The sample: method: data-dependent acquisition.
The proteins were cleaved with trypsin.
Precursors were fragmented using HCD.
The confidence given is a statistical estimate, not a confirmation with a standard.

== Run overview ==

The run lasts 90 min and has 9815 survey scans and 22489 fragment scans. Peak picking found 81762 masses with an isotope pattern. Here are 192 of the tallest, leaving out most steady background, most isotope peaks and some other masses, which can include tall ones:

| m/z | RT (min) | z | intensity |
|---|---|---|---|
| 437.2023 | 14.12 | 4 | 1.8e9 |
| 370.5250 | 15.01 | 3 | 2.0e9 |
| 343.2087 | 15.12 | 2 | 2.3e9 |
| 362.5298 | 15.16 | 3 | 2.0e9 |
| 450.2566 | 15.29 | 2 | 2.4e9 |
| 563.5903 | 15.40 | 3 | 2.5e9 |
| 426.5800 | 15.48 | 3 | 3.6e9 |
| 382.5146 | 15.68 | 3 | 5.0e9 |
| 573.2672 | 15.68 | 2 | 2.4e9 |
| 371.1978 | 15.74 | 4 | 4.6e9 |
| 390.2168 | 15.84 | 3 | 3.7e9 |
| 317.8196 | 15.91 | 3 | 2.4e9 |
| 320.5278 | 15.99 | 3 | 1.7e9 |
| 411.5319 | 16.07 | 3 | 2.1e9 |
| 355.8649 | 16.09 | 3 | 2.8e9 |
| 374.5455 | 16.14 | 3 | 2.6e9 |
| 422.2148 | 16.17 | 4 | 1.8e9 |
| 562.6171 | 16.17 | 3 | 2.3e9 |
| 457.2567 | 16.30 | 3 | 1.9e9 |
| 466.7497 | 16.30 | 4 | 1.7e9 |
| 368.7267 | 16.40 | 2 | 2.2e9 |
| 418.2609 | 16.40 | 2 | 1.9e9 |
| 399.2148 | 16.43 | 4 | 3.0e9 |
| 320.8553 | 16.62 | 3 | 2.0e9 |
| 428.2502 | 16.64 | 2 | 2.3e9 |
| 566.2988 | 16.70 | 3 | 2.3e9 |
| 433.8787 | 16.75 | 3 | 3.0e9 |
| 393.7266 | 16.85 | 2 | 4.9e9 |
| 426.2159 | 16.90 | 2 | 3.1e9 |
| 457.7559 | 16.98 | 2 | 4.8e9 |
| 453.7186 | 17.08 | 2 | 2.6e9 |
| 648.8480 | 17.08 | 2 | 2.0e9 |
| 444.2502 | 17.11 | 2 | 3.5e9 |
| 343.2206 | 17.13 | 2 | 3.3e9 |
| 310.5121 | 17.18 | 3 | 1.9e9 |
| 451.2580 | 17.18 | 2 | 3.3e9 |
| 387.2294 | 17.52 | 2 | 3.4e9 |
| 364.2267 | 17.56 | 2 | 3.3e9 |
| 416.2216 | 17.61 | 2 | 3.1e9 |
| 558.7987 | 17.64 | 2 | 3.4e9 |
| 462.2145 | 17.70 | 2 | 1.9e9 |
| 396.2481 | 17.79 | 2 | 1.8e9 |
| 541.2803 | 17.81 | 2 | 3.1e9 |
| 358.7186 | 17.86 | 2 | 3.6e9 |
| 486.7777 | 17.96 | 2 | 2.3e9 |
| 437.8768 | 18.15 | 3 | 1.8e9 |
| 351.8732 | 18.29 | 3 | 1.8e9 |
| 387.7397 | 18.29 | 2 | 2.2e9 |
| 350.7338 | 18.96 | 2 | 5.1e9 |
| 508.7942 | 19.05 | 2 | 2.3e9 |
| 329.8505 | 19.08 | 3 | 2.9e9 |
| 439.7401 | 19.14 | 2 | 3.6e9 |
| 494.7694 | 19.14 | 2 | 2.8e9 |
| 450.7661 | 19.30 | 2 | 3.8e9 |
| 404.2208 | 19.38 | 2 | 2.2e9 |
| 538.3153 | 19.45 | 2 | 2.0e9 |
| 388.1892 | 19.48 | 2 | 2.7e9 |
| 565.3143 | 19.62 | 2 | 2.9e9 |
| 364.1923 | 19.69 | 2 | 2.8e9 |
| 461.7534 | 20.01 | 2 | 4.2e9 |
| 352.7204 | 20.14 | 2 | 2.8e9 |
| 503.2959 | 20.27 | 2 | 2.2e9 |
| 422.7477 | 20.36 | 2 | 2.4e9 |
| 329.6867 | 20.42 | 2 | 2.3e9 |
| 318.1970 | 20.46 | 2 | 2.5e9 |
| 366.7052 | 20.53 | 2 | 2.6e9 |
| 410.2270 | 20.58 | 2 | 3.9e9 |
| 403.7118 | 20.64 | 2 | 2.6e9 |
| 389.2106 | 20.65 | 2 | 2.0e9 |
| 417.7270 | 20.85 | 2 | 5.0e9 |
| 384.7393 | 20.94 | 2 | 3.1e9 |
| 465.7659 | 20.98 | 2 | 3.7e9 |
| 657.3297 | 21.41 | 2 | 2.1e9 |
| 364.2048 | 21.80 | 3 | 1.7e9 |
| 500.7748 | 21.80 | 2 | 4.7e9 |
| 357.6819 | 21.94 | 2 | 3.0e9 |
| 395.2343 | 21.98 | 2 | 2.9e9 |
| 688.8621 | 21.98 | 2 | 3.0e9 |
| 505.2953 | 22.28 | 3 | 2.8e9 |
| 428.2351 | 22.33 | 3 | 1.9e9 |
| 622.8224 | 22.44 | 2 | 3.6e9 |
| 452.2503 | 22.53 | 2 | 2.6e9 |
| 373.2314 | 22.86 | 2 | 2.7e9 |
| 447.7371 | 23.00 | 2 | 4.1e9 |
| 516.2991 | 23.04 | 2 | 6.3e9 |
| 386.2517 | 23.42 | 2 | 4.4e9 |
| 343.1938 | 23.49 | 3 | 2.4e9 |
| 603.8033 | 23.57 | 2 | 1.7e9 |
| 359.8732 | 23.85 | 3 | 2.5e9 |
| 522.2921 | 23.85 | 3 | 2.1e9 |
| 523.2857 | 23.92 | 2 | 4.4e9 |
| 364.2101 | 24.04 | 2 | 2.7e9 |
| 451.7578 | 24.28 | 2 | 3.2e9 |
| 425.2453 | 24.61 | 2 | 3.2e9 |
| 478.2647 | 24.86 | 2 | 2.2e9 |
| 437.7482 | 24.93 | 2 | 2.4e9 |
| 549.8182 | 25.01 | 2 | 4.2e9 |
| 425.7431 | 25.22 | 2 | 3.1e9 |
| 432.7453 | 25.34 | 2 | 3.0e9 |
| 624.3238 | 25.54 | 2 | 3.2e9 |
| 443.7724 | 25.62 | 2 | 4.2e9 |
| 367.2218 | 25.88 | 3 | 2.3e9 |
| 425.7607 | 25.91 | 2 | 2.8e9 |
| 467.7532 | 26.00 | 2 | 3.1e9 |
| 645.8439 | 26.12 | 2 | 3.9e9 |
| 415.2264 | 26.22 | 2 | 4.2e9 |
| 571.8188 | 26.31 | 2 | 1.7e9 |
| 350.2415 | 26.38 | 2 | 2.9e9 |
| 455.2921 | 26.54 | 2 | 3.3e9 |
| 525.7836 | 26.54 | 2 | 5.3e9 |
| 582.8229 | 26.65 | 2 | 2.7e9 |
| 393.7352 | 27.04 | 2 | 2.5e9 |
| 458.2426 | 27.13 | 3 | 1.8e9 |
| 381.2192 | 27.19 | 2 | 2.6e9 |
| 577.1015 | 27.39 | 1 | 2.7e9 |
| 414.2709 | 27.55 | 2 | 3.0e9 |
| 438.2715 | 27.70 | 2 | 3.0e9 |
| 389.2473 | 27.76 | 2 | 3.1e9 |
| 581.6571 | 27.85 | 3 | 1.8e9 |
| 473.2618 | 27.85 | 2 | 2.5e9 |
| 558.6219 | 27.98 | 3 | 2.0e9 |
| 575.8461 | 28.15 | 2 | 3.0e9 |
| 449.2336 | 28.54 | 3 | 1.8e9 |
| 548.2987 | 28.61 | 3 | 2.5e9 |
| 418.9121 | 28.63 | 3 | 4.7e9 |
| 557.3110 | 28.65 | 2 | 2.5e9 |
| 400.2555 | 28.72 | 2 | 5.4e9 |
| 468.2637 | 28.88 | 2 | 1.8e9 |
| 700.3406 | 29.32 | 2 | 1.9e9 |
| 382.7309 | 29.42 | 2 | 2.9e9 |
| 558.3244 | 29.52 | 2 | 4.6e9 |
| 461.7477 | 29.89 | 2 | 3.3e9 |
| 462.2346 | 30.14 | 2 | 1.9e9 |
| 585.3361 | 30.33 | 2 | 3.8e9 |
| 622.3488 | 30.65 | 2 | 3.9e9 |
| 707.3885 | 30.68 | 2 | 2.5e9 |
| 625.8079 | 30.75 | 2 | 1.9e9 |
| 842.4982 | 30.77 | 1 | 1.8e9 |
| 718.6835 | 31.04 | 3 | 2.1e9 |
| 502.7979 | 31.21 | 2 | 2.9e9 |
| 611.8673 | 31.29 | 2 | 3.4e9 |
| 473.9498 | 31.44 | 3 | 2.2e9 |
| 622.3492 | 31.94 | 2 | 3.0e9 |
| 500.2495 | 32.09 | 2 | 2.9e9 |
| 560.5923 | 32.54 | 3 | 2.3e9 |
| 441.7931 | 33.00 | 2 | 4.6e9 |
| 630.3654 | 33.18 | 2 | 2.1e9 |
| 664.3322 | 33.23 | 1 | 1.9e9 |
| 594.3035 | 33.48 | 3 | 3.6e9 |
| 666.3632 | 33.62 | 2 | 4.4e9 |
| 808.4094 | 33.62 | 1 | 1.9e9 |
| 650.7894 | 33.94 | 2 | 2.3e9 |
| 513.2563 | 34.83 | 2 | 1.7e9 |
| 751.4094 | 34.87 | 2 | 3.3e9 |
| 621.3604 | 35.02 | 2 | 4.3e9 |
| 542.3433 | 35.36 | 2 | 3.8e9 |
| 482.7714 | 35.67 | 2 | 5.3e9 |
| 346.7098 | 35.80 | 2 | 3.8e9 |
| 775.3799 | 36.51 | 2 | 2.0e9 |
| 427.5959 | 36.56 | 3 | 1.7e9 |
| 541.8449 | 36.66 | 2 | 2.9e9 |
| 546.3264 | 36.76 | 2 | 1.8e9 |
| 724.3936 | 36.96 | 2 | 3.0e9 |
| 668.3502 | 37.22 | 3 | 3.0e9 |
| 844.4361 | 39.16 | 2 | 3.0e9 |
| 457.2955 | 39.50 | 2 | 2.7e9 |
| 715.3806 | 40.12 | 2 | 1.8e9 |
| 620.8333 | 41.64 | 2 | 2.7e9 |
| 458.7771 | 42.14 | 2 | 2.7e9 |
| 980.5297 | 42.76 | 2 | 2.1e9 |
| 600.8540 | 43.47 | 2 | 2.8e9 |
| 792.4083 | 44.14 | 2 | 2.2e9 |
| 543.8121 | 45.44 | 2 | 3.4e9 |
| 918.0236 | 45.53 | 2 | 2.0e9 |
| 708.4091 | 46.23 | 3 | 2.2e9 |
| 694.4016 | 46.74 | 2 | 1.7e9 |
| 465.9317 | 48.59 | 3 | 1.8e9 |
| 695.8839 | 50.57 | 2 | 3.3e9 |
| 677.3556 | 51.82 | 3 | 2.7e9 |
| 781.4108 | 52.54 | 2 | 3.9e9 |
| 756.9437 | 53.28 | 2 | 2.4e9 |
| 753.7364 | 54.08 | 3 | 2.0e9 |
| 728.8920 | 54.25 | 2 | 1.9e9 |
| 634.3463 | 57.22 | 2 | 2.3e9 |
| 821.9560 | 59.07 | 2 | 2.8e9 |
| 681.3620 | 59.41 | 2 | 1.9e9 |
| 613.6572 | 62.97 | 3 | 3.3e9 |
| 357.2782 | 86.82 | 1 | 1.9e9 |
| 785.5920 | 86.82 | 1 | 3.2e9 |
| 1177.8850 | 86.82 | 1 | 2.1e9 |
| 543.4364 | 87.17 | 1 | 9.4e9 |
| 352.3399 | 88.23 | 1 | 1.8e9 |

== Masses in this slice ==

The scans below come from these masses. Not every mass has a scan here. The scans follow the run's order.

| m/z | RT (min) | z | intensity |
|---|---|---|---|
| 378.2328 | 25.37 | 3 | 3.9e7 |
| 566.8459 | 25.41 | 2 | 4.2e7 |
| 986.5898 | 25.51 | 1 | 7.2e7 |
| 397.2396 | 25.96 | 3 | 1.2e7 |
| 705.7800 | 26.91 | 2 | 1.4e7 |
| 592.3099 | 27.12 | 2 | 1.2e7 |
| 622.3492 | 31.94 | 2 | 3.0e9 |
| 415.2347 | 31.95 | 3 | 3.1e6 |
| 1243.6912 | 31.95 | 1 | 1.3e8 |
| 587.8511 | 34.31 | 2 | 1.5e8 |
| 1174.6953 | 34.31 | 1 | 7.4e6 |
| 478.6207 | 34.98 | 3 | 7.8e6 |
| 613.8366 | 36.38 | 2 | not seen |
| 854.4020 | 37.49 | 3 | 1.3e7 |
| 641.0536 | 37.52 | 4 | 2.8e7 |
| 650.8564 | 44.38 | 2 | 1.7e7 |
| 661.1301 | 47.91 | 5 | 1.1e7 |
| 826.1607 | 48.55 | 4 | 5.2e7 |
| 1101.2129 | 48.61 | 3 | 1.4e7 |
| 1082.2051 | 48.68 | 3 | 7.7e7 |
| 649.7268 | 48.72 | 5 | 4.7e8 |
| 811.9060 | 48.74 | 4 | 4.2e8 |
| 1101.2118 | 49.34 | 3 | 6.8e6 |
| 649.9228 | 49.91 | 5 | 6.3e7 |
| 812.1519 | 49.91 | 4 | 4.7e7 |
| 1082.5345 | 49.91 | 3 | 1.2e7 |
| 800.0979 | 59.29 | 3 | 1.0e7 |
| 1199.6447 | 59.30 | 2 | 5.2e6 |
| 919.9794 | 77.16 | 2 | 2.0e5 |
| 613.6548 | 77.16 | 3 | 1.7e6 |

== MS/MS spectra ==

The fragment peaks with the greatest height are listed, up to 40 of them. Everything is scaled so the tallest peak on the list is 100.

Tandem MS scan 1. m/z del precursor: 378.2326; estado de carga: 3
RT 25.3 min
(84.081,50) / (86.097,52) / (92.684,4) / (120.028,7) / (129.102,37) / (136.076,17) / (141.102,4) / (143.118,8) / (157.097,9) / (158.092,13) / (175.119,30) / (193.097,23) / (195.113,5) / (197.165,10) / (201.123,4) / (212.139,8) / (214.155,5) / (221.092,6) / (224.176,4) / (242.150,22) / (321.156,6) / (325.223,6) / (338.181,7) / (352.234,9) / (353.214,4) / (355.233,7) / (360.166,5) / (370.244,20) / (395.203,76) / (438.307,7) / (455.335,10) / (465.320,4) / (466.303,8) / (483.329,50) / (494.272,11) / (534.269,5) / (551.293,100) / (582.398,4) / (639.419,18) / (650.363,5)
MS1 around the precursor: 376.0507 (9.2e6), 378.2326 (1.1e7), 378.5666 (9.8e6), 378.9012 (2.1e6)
Fragment annotation: y1 175.119, y2 338.181, y3 395.203, y4 494.272, y5 551.293, y6 650.363, b3 370.244, b4 483.329, b5 582.398, b6 639.419, y1-17 158.092, y2-17 321.156, y5-17 534.269, b2-18 224.176, b3-18 352.234, b3-17 353.214, b4-18 465.320, b4-17 466.303, a4 455.335, internal VG-28 129.102, internal VG 157.097, internal GY-28 193.097, internal LQ-28 214.155, internal GY 221.092, internal LQ 242.150, internal LQL 355.233, Imm-K-17 84.081, Imm-L/I 86.097, Imm-Y 136.076
Match: KLQLVGVGYR
Estimated probability: 99%

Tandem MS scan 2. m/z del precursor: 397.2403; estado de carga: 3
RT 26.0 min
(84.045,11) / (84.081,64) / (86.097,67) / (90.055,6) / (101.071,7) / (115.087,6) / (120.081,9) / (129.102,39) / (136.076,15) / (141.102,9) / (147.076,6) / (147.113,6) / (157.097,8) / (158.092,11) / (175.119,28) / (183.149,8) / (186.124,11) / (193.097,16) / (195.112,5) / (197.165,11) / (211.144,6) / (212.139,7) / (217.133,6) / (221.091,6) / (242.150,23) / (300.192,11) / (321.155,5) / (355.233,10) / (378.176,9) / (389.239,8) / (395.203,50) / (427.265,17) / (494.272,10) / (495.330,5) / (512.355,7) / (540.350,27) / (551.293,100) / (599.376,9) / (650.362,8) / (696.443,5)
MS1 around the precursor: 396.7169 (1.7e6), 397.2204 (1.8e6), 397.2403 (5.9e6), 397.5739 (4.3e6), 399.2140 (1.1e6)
Fragment annotation: y1 175.119, y3 395.203, y4 494.272, y5 551.293, y6 650.362, b3 427.265, b4 540.350, b6 696.443, y1-17 158.092, y2-17 321.155, y3-17 378.176, b2-18^2+ 141.102, a4 512.355, internal VG-28 129.102, internal VG 157.097, internal GY-28 193.097, internal GY 221.091, internal LQ 242.150, internal LQL 355.233, Imm-Q-17 84.045, Imm-L/I 86.097, Imm-Q 101.071, Imm-Y 136.076
Match: K[Carbamidomethyl]LQLVGVGYR
Estimated probability: 35%
Close rivals: [Carbamidomethyl]-KLQLVGVGYR 25%

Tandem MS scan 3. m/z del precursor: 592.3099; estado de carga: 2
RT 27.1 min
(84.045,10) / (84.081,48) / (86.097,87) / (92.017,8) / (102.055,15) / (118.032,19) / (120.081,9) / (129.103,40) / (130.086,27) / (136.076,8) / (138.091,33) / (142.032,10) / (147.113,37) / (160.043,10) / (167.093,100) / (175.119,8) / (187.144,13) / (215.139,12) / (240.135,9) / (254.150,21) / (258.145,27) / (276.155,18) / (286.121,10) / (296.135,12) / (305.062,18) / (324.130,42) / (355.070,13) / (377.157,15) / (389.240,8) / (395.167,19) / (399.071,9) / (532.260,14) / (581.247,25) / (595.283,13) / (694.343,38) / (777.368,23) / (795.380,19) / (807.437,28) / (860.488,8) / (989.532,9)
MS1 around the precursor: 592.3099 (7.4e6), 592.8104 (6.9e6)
Fragment annotation: y1 147.113, y2 276.155, y3 389.240, y7 860.488, y8 989.532, b2 324.130, b3 395.167, b4 581.247, b6 795.380, y1-18 129.103, y1-17 130.086, y2-18 258.145, b3-18 377.157, b6-18 777.368, a1 167.093, a2 296.135, internal IT-28 187.144, internal IT 215.139, Imm-E-18 84.045, Imm-K-17 84.081, Imm-L/I 86.097, Imm-E 102.055
Match: [Carbamidomethyl]-HEAWITLEK
Estimated probability: 45%
Close rivals: H[Carbamidomethyl]EAWITLEK 40%

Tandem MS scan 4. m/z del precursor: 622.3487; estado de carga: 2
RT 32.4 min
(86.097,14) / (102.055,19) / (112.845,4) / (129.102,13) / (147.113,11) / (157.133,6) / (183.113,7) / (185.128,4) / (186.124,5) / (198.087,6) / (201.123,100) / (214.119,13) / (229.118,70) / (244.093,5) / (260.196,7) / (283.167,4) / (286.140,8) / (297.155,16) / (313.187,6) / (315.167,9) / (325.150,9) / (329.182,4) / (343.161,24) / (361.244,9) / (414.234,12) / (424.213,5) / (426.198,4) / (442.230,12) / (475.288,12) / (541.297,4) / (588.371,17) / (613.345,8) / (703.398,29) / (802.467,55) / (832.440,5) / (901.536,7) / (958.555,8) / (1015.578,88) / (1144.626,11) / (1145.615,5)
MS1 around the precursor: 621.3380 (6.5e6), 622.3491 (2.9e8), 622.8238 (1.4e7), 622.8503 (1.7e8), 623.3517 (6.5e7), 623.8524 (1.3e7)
Fragment annotation: y1 147.113, y2 260.196, y3 361.244, y4 475.288, y5 588.371, y6 703.398, y7 802.467, y8 901.536, y9 958.555, y10 1015.578, y11 1144.626, b2 229.118, b3 286.140, b4 343.161, b5 442.230, b6 541.297, y1-18 129.102, b4-18 325.150, a2 201.123, a4 315.167, a5 414.234, prec-18^2+ 613.345, internal GGV 214.119, internal EGG 244.093, internal GGVV 313.187, internal LNT 329.182, Imm-L/I 86.097, Imm-E 102.055
Match: VEGGVVDLNTLK
Estimated probability: 99%

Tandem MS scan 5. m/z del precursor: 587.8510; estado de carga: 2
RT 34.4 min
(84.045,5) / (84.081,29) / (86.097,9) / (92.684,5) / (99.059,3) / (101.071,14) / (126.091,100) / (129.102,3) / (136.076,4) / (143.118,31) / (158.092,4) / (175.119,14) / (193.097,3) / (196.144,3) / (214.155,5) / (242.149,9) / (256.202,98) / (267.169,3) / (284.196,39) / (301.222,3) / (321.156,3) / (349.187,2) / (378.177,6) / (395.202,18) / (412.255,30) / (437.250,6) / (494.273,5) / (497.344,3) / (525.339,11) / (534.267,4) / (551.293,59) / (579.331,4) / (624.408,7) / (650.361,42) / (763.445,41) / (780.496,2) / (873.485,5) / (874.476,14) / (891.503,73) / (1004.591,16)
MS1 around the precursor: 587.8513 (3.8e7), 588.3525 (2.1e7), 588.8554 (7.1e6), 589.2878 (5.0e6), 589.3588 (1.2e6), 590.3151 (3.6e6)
Against scan 1, the neutral mass is about 42.01 Da heavier. Recurring here: scan 1's y1, y3, y4, y5 and y6. Moved by the same mass: that scan's b3 to 412.255, b4 to 525.339, b5 to 624.408.
Fragment annotation: y1 175.119, y3 395.202, y4 494.273, y5 551.293, y6 650.361, y7 763.445, y8 891.503, y9 1004.591, b2 284.196, b3 412.255, b4 525.339, b5 624.408, b7 780.496, y1-17 158.092, y2-17 321.156, y3-17 378.177, y5-17 534.267, y8-17 874.476, b2-17 267.169, a1 143.118, a2 256.202, a4 497.344, internal LQ-28 214.155, internal LQ 242.149, Imm-Q-17 84.045, Imm-L/I 86.097, Imm-Q 101.071, Imm-K(ac)-17 126.091, Imm-Y 136.076
Match: K[Acetyl]LQLVGVGYR
Estimated probability: 90%

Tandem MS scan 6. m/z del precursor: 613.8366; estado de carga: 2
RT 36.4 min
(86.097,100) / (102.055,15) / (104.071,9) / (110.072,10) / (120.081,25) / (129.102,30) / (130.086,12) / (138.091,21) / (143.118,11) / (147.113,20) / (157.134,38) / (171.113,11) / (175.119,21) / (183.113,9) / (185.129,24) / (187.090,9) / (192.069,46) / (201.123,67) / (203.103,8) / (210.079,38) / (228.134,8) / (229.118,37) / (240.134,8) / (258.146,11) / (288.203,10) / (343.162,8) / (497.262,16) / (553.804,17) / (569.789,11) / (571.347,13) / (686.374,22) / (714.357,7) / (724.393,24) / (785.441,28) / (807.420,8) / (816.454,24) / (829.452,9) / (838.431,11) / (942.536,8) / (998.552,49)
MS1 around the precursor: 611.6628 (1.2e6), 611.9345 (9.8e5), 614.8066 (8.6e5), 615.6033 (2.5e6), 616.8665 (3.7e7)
Against scan 4, this peptide measures about 17.02 Da lighter. Shared peaks include scan 4's b2, b4 and y1. Moved by the same mass: scan 4's y5 to 571.347, y6 to 686.374, y7 to 785.441, y10 to 998.552.
Fragment annotation: y1 147.113, y5 571.347, y6 686.374, y7 785.441, y10 998.552, b2 229.118, b4 343.162, y1-18 129.102, y1-17 130.086, a2 201.123, a3 258.146, Imm-L/I 86.097, Imm-E 102.055
Match: VEGGVVDLN[Ammonia-loss]TLK
Estimated probability: 70%

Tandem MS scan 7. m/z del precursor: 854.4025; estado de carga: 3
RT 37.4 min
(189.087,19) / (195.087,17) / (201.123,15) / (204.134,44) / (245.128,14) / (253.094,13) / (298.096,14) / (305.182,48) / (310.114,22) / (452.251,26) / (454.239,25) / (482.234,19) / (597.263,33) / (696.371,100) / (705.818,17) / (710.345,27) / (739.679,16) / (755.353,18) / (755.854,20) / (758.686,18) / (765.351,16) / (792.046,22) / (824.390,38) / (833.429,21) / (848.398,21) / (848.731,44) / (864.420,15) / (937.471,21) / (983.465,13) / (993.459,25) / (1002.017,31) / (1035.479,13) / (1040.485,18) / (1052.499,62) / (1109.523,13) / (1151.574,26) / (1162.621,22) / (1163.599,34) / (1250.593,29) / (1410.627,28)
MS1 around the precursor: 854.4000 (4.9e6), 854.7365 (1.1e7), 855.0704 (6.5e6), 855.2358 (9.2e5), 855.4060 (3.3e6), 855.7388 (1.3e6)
Fragment annotation: y2 204.134, y3 305.182, y4 452.251, y6 696.371, y7 833.429, y8 993.459, y10 1250.593, y11 1410.627, y11^2+ 705.818, y12^2+ 755.353, y17^2+ 1040.485, y19^3+ 758.686, b2 189.087, b5 482.234, b6 597.263, b7 710.345, b8 824.390, b9 937.471, b10 1052.499, b11 1151.574, b10-17 1035.479, a5 454.239, prec-18^3+ 848.398, prec-17^3+ 848.731, internal GH 195.087, internal TV 201.123, internal PF 245.128, internal HD 253.094, internal C[Carbamidomethyl]H 298.096, internal GHD 310.114, y12^2+ M+1 755.854
Match: STVGHDLNLDVC[Carbamidomethyl]SK[Acetyl]C[Carbamidomethyl]HPFFTGK
Estimated probability: 90%

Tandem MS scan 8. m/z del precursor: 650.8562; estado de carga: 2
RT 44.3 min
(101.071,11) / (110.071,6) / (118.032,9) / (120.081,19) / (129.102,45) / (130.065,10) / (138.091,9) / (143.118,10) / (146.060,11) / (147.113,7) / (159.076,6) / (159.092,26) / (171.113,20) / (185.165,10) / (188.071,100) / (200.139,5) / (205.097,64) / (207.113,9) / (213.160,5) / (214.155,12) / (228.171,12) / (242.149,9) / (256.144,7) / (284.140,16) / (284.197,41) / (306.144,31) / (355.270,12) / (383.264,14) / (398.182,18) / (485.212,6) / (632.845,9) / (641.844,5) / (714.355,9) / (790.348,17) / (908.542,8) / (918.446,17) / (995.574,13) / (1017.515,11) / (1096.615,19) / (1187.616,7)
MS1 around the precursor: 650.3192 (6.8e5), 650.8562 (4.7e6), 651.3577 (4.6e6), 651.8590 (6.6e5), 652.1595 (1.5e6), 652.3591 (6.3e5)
Fragment annotation: y1 205.097, y2 306.144, y6 790.348, y7 918.446, y8 1017.515, y10 1187.616, b2 171.113, b3 284.197, b4 383.264, b8 908.542, b9 995.574, b10 1096.615, a2 143.118, a4 355.270, prec-18^2+ 641.844, internal IV-28 185.165, internal IV 213.160, internal VK 228.171, internal PW-28 256.144, internal PW 284.140, internal PWN 398.182, internal PWNS 485.212, Imm-W 159.092
Match: LGIVKPWNSTW
Estimated probability: 99%

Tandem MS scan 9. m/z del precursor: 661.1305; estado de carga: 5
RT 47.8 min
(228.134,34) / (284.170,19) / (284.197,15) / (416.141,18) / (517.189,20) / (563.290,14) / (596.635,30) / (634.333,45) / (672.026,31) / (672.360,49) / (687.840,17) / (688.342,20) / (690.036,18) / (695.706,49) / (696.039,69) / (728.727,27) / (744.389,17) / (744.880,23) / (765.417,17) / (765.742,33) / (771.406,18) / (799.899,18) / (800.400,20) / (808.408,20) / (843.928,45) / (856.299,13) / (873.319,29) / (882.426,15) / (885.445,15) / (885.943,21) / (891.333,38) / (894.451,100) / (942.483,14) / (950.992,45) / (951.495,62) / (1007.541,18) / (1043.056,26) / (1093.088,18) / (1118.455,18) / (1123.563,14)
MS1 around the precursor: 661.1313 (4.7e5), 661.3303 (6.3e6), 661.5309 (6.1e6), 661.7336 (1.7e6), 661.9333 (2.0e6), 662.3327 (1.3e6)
Fragment annotation: y2 284.170, y5 688.342, y7 882.426, y9 1123.563, y11^2+ 687.840, y13^2+ 808.408, y14^2+ 843.928, y15^2+ 894.451, y15^3+ 596.635, y16^2+ 950.992, y16^3+ 634.333, y17^2+ 1007.541, y17^3+ 672.026, y18^2+ 1043.056, y18^3+ 695.706, y19^3+ 728.727, y20^3+ 771.406, b4 416.141, b5 517.189, b9 891.333, b11 1118.455, y13-17^2+ 799.899, y15-18^2+ 885.445, y15-17^2+ 885.943, y16-17^2+ 942.483, b9-18 873.319, internal VQ 228.134, internal VAL 284.197, y17^3+ M+1 672.360, y18^3+ M+1 696.039, y13-17^2+ M+1 800.400, y16^2+ M+1 951.495
Match: DANDTGSTEVQVALLTAQINHLQGHFAE[Carbamidomethyl]HK
Estimated probability: 45%
Close rivals: DANDTGSTEVQVALLTAQINHLQGHFAEH[Carbamidomethyl]K 15%; DANDTGSTEVQVALLTAQINHLQGH[Carbamidomethyl]FAEHK 10%

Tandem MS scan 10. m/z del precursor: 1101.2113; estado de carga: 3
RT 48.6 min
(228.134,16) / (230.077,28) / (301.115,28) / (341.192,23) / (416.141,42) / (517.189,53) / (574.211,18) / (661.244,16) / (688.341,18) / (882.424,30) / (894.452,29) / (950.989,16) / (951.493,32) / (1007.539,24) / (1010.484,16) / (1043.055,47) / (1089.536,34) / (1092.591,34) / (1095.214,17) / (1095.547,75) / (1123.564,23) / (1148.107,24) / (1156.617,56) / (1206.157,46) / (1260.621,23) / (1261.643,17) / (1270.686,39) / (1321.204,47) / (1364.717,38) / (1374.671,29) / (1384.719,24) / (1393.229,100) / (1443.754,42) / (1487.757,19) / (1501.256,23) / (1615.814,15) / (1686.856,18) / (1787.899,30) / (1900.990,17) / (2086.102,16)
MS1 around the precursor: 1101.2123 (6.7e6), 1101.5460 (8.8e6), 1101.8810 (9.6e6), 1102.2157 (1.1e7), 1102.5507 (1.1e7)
Fragment annotation: y2 341.192, y5 688.341, y7 882.424, y8 1010.484, y9 1123.564, y10 1260.621, y11 1374.671, y12 1487.757, y13 1615.814, y14 1686.856, y15 1787.899, y15^2+ 894.452, y16 1900.990, y16^2+ 950.989, y17^2+ 1007.539, y18^2+ 1043.055, y19^2+ 1092.591, y20^2+ 1156.617, y21^2+ 1206.157, y22^2+ 1270.686, y23^2+ 1321.204, y24^2+ 1364.717, y25^2+ 1393.229, y26^2+ 1443.754, y27^2+ 1501.256, b3 301.115, b4 416.141, b5 517.189, b6 574.211, b7 661.244, y20-17^2+ 1148.107, y25-17^2+ 1384.719, prec-18^3+ 1095.214, prec-17^3+ 1095.547, internal VQ 228.134, internal ND 230.077, y16^2+ M+1 951.493
Match: DANDTGSTEVQVALLTAQINHLQGHFAEH[Carbamidomethyl]K
Estimated probability: 70%

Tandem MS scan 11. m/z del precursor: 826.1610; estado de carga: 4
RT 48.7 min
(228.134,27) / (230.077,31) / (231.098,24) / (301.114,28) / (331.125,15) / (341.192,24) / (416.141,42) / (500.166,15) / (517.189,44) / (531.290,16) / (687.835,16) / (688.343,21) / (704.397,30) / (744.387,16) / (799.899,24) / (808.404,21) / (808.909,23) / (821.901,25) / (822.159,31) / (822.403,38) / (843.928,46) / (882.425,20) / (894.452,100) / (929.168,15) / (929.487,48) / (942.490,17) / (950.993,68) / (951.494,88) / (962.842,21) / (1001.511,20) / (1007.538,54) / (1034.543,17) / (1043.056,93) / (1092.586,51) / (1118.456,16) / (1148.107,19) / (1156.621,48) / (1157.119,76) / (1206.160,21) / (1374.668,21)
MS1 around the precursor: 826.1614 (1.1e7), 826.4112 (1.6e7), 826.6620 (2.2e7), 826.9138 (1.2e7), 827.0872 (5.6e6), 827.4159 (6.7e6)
Fragment annotation: y2 341.192, y5 688.343, y7 882.425, y11 1374.668, y11^2+ 687.835, y12^2+ 744.387, y13^2+ 808.404, y14^2+ 843.928, y15^2+ 894.452, y16^2+ 950.993, y17^2+ 1007.538, y18^2+ 1043.056, y19^2+ 1092.586, y20^2+ 1156.621, y21^2+ 1206.160, y26^3+ 962.842, b3 301.114, b4 416.141, b5 517.189, b11 1118.456, y13-17^2+ 799.899, y16-17^2+ 942.490, y18-17^2+ 1034.543, y20-17^2+ 1148.107, b5-17 500.166, prec-17^4+ 821.901, internal VQ 228.134, internal ND 230.077, internal TE 231.098, internal NDT 331.125, y13^2+ M+1 808.909, prec-17^4+ M+1 822.159, prec-17^4+ M+2 822.403, y16^2+ M+1 951.494, y20^2+ M+1 1157.119
Match: DANDTGSTEVQVALLTAQINHLQGHFAEH[Carbamidomethyl]K
Estimated probability: 65%

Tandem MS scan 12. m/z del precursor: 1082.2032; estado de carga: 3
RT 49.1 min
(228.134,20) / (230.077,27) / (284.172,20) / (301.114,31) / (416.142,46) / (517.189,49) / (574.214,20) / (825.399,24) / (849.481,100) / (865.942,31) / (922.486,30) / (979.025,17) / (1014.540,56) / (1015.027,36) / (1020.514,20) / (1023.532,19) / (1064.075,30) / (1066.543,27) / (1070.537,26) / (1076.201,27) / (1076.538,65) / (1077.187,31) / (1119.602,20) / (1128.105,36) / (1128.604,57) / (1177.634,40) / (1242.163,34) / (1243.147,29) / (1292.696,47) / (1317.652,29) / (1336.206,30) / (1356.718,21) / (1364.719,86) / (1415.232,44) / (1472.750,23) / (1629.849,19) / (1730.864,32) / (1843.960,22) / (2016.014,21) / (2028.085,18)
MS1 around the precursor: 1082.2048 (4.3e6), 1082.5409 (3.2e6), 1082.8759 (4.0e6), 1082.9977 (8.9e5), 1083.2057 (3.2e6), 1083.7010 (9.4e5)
Fragment annotation: y2 284.172, y7 825.399, y9 1066.543, y11 1317.652, y14 1629.849, y15 1730.864, y15^2+ 865.942, y16 1843.960, y16^2+ 922.486, y17^2+ 979.025, y18 2028.085, y18^2+ 1014.540, y19^2+ 1064.075, y20^2+ 1128.105, y21^2+ 1177.634, y22^2+ 1242.163, y23^2+ 1292.696, y24^2+ 1336.206, y25^2+ 1364.719, y26^2+ 1415.232, y27^2+ 1472.750, b3 301.114, b4 416.142, b5 517.189, b6 574.214, y20-17^2+ 1119.602, prec-18^3+ 1076.201, prec-17^3+ 1076.538, internal VQ 228.134, internal ND 230.077, y20^2+ M+1 1128.604
Match: DANDTGSTEVQVALLTAQINHLQGHFAEHK
Estimated probability: 99%

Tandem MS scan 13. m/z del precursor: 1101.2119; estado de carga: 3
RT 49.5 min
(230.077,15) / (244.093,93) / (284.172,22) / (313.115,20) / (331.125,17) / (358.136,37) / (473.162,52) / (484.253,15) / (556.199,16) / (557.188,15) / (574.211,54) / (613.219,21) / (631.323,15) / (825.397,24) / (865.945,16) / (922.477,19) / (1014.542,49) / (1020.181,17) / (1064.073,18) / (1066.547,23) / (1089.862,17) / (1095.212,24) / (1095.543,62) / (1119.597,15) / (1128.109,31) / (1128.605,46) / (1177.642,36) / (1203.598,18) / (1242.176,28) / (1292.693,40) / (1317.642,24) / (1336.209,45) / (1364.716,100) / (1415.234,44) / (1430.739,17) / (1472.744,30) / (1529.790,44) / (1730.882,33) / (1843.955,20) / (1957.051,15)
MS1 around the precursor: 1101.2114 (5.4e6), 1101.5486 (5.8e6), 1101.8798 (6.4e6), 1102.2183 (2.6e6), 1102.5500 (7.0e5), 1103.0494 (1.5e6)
Against scan 12, the neutral mass is about 57.03 Da heavier. The peaks in common include scan 12's y20^2+, y21^2+, y22^2+, y23^2+, y24^2+, y25^2+, y26^2+ and y27^2+. Shifted by that mass: scan 12's b3 to 358.136, b4 to 473.162, b5 to 574.211.
Fragment annotation: y2 284.172, y4 484.253, y5 631.323, y7 825.397, y9 1066.547, y10 1203.598, y11 1317.642, y12 1430.739, y15 1730.882, y15^2+ 865.945, y16 1843.955, y16^2+ 922.477, y17 1957.051, y18^2+ 1014.542, y19^2+ 1064.073, y20^2+ 1128.109, y21^2+ 1177.642, y22^2+ 1242.176, y23^2+ 1292.693, y24^2+ 1336.209, y25^2+ 1364.716, y26^2+ 1415.234, y27^2+ 1472.744, y28^2+ 1529.790, y28^3+ 1020.181, b2 244.093, b3 358.136, b4 473.162, b5 574.211, y20-17^2+ 1119.597, b5-18 556.199, b5-17 557.188, b6-18 613.219, prec-18^3+ 1095.212, prec-17^3+ 1095.543, internal ND 230.077, internal NDT-18 313.115, internal NDT 331.125, y20^2+ M+1 1128.605
Match: [Carbamidomethyl]-DANDTGSTEVQVALLTAQINHLQGHFAEHK
Estimated probability: 70%

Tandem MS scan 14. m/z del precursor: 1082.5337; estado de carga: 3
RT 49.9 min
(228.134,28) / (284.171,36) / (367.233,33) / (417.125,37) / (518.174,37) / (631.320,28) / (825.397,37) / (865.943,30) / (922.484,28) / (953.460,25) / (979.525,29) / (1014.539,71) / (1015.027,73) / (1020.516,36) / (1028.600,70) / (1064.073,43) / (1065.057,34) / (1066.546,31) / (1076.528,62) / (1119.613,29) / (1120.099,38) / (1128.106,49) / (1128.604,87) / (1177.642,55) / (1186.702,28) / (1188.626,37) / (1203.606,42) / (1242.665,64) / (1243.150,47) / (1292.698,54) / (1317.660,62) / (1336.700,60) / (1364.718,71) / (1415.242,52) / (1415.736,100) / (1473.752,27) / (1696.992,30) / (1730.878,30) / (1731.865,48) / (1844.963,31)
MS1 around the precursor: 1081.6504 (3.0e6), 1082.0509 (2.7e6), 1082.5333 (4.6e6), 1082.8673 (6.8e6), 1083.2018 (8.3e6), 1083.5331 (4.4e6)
Compared with scan 12, the neutral mass is about 0.99 Da heavier. Shared peaks include that scan's y16^2+, y18^2+, y19^2+, y20^2+, y21^2+, y23^2+, y25^2+ and y26^2+. Shifted by that mass: scan 12's b4 to 417.125, b5 to 518.174.
Fragment annotation: y2 284.171, y5 631.320, y7 825.397, y8 953.460, y9 1066.546, y10 1203.606, y11 1317.660, y15 1730.878, y15^2+ 865.943, y16^2+ 922.484, y18^2+ 1014.539, y19^2+ 1064.073, y20^2+ 1128.106, y21^2+ 1177.642, y23^2+ 1292.698, y25^2+ 1364.718, y26^2+ 1415.242, y28^3+ 1020.516, b4 417.125, b5 518.174, prec-18^3+ 1076.528, internal VQ 228.134, y20^2+ M+1 1128.604, y26^2+ M+1 1415.736
Match: DAN[Deamidated]DTGSTEVQVALLTAQINHLQGHFAEHK
Estimated probability: 90%

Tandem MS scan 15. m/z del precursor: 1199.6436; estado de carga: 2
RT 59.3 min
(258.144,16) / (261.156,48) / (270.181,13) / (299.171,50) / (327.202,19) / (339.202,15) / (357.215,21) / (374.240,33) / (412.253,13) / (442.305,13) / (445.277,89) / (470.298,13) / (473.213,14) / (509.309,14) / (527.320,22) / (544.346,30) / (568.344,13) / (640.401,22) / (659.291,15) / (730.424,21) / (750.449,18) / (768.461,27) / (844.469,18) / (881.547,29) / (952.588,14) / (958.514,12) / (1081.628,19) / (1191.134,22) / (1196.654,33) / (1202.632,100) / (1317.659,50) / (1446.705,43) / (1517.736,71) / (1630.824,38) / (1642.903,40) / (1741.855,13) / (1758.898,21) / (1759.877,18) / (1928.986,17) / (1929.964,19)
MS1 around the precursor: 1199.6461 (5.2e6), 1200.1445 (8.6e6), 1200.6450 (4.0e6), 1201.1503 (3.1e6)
Fragment annotation: y2 261.156, y3 374.240, y4 445.277, y5 544.346, y6 730.424, y7 844.469, y8 958.514, y10 1202.632, y11 1317.659, y12 1446.705, y13 1517.736, y14 1630.824, y15 1758.898, y16 1928.986, b5 470.298, b6 640.401, b7 768.461, b8 881.547, b9 952.588, b10 1081.628, b11 1196.654, y3-17 357.215, y5-17 527.320, y15-17 1741.855, b7-18 750.449, a5 442.305, prec-17^2+ 1191.134, internal SLG 258.144, internal VK[Acetyl] 270.181, internal K[Acetyl]Q 299.171, internal GVK[Acetyl] 327.202, internal K[Acetyl]QL 412.253, internal PFNN 473.213, internal PFNNW 659.291
Match: ISLGVK[Acetyl]QLAEDPFNNWVALNK
Estimated probability: 90%

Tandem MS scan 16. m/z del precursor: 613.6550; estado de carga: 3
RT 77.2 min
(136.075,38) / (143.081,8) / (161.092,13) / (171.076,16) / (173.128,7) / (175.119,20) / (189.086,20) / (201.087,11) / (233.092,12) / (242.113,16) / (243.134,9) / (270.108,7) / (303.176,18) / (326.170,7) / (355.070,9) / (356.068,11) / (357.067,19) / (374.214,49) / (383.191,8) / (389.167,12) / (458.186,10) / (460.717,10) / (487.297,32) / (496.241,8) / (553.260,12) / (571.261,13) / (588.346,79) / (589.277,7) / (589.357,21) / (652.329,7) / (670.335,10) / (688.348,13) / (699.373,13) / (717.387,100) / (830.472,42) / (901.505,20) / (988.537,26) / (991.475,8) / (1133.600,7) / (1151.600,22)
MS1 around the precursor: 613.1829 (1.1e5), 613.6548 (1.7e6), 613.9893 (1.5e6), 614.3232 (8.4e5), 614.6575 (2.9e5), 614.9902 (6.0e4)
Fragment annotation: y1 175.119, y2 303.176, y3 374.214, y4 487.297, y5 588.346, y6 717.387, y7 830.472, y8 901.505, y9 988.537, y10 1151.600, b2 189.086, b4 389.167, b6 589.277, b7 688.348, y6-18 699.373, y10-18 1133.600, b2-18 171.076, b3-18 242.113, b5-18 458.186, b7-18 670.335, b10-18 991.475, a2 161.092, internal AE 201.087, internal LE 243.134, Imm-Y 136.075
Match: STAESIVYSALETLAQR
Estimated probability: 99%

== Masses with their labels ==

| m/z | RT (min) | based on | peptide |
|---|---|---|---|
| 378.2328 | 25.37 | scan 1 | KLQLVGVGYR |
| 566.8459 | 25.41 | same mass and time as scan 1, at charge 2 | KLQLVGVGYR |
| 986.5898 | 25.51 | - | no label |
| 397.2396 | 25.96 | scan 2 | K[Carbamidomethyl]LQLVGVGYR (only a guess) |
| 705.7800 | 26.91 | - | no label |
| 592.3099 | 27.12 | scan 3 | [Carbamidomethyl]-HEAWITLEK (site uncertain) |
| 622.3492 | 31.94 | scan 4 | VEGGVVDLNTLK |
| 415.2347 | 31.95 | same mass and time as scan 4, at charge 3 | VEGGVVDLNTLK |
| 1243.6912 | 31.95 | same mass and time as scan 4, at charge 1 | VEGGVVDLNTLK |
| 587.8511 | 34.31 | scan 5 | K[Acetyl]LQLVGVGYR |
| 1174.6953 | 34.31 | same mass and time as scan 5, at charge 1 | K[Acetyl]LQLVGVGYR |
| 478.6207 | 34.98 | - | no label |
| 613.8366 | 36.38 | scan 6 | VEGGVVDLN[Ammonia-loss]TLK (uncertain) |
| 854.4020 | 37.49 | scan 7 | STVGHDLNLDVC[Carbamidomethyl]SK[Acetyl]C[Carbamidomethyl]HPFFTGK |
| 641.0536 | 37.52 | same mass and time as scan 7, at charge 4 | STVGHDLNLDVC[Carbamidomethyl]SK[Acetyl]C[Carbamidomethyl]HPFFTGK |
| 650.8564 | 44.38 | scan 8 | LGIVKPWNSTW |
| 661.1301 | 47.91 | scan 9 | DANDTGSTEVQVALLTAQINHLQGHFAE[Carbamidomethyl]HK (only a guess) |
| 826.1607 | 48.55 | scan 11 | DANDTGSTEVQVALLTAQINHLQGHFAEH[Carbamidomethyl]K (uncertain) |
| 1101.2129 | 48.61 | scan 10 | DANDTGSTEVQVALLTAQINHLQGHFAEH[Carbamidomethyl]K (uncertain) |
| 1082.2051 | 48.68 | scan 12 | DANDTGSTEVQVALLTAQINHLQGHFAEHK |
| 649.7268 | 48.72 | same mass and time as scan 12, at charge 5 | DANDTGSTEVQVALLTAQINHLQGHFAEHK |
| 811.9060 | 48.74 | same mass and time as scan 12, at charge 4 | DANDTGSTEVQVALLTAQINHLQGHFAEHK |
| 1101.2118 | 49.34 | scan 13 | [Carbamidomethyl]-DANDTGSTEVQVALLTAQINHLQGHFAEHK (uncertain) |
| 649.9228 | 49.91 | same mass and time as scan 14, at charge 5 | DAN[Deamidated]DTGSTEVQVALLTAQINHLQGHFAEHK |
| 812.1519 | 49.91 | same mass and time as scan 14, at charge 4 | DAN[Deamidated]DTGSTEVQVALLTAQINHLQGHFAEHK |
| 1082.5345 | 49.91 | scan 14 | DAN[Deamidated]DTGSTEVQVALLTAQINHLQGHFAEHK |
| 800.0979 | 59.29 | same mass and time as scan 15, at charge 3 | ISLGVK[Acetyl]QLAEDPFNNWVALNK |
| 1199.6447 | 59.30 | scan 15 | ISLGVK[Acetyl]QLAEDPFNNWVALNK |
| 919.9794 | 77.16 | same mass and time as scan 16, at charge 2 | STAESIVYSALETLAQR |
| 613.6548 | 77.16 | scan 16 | STAESIVYSALETLAQR |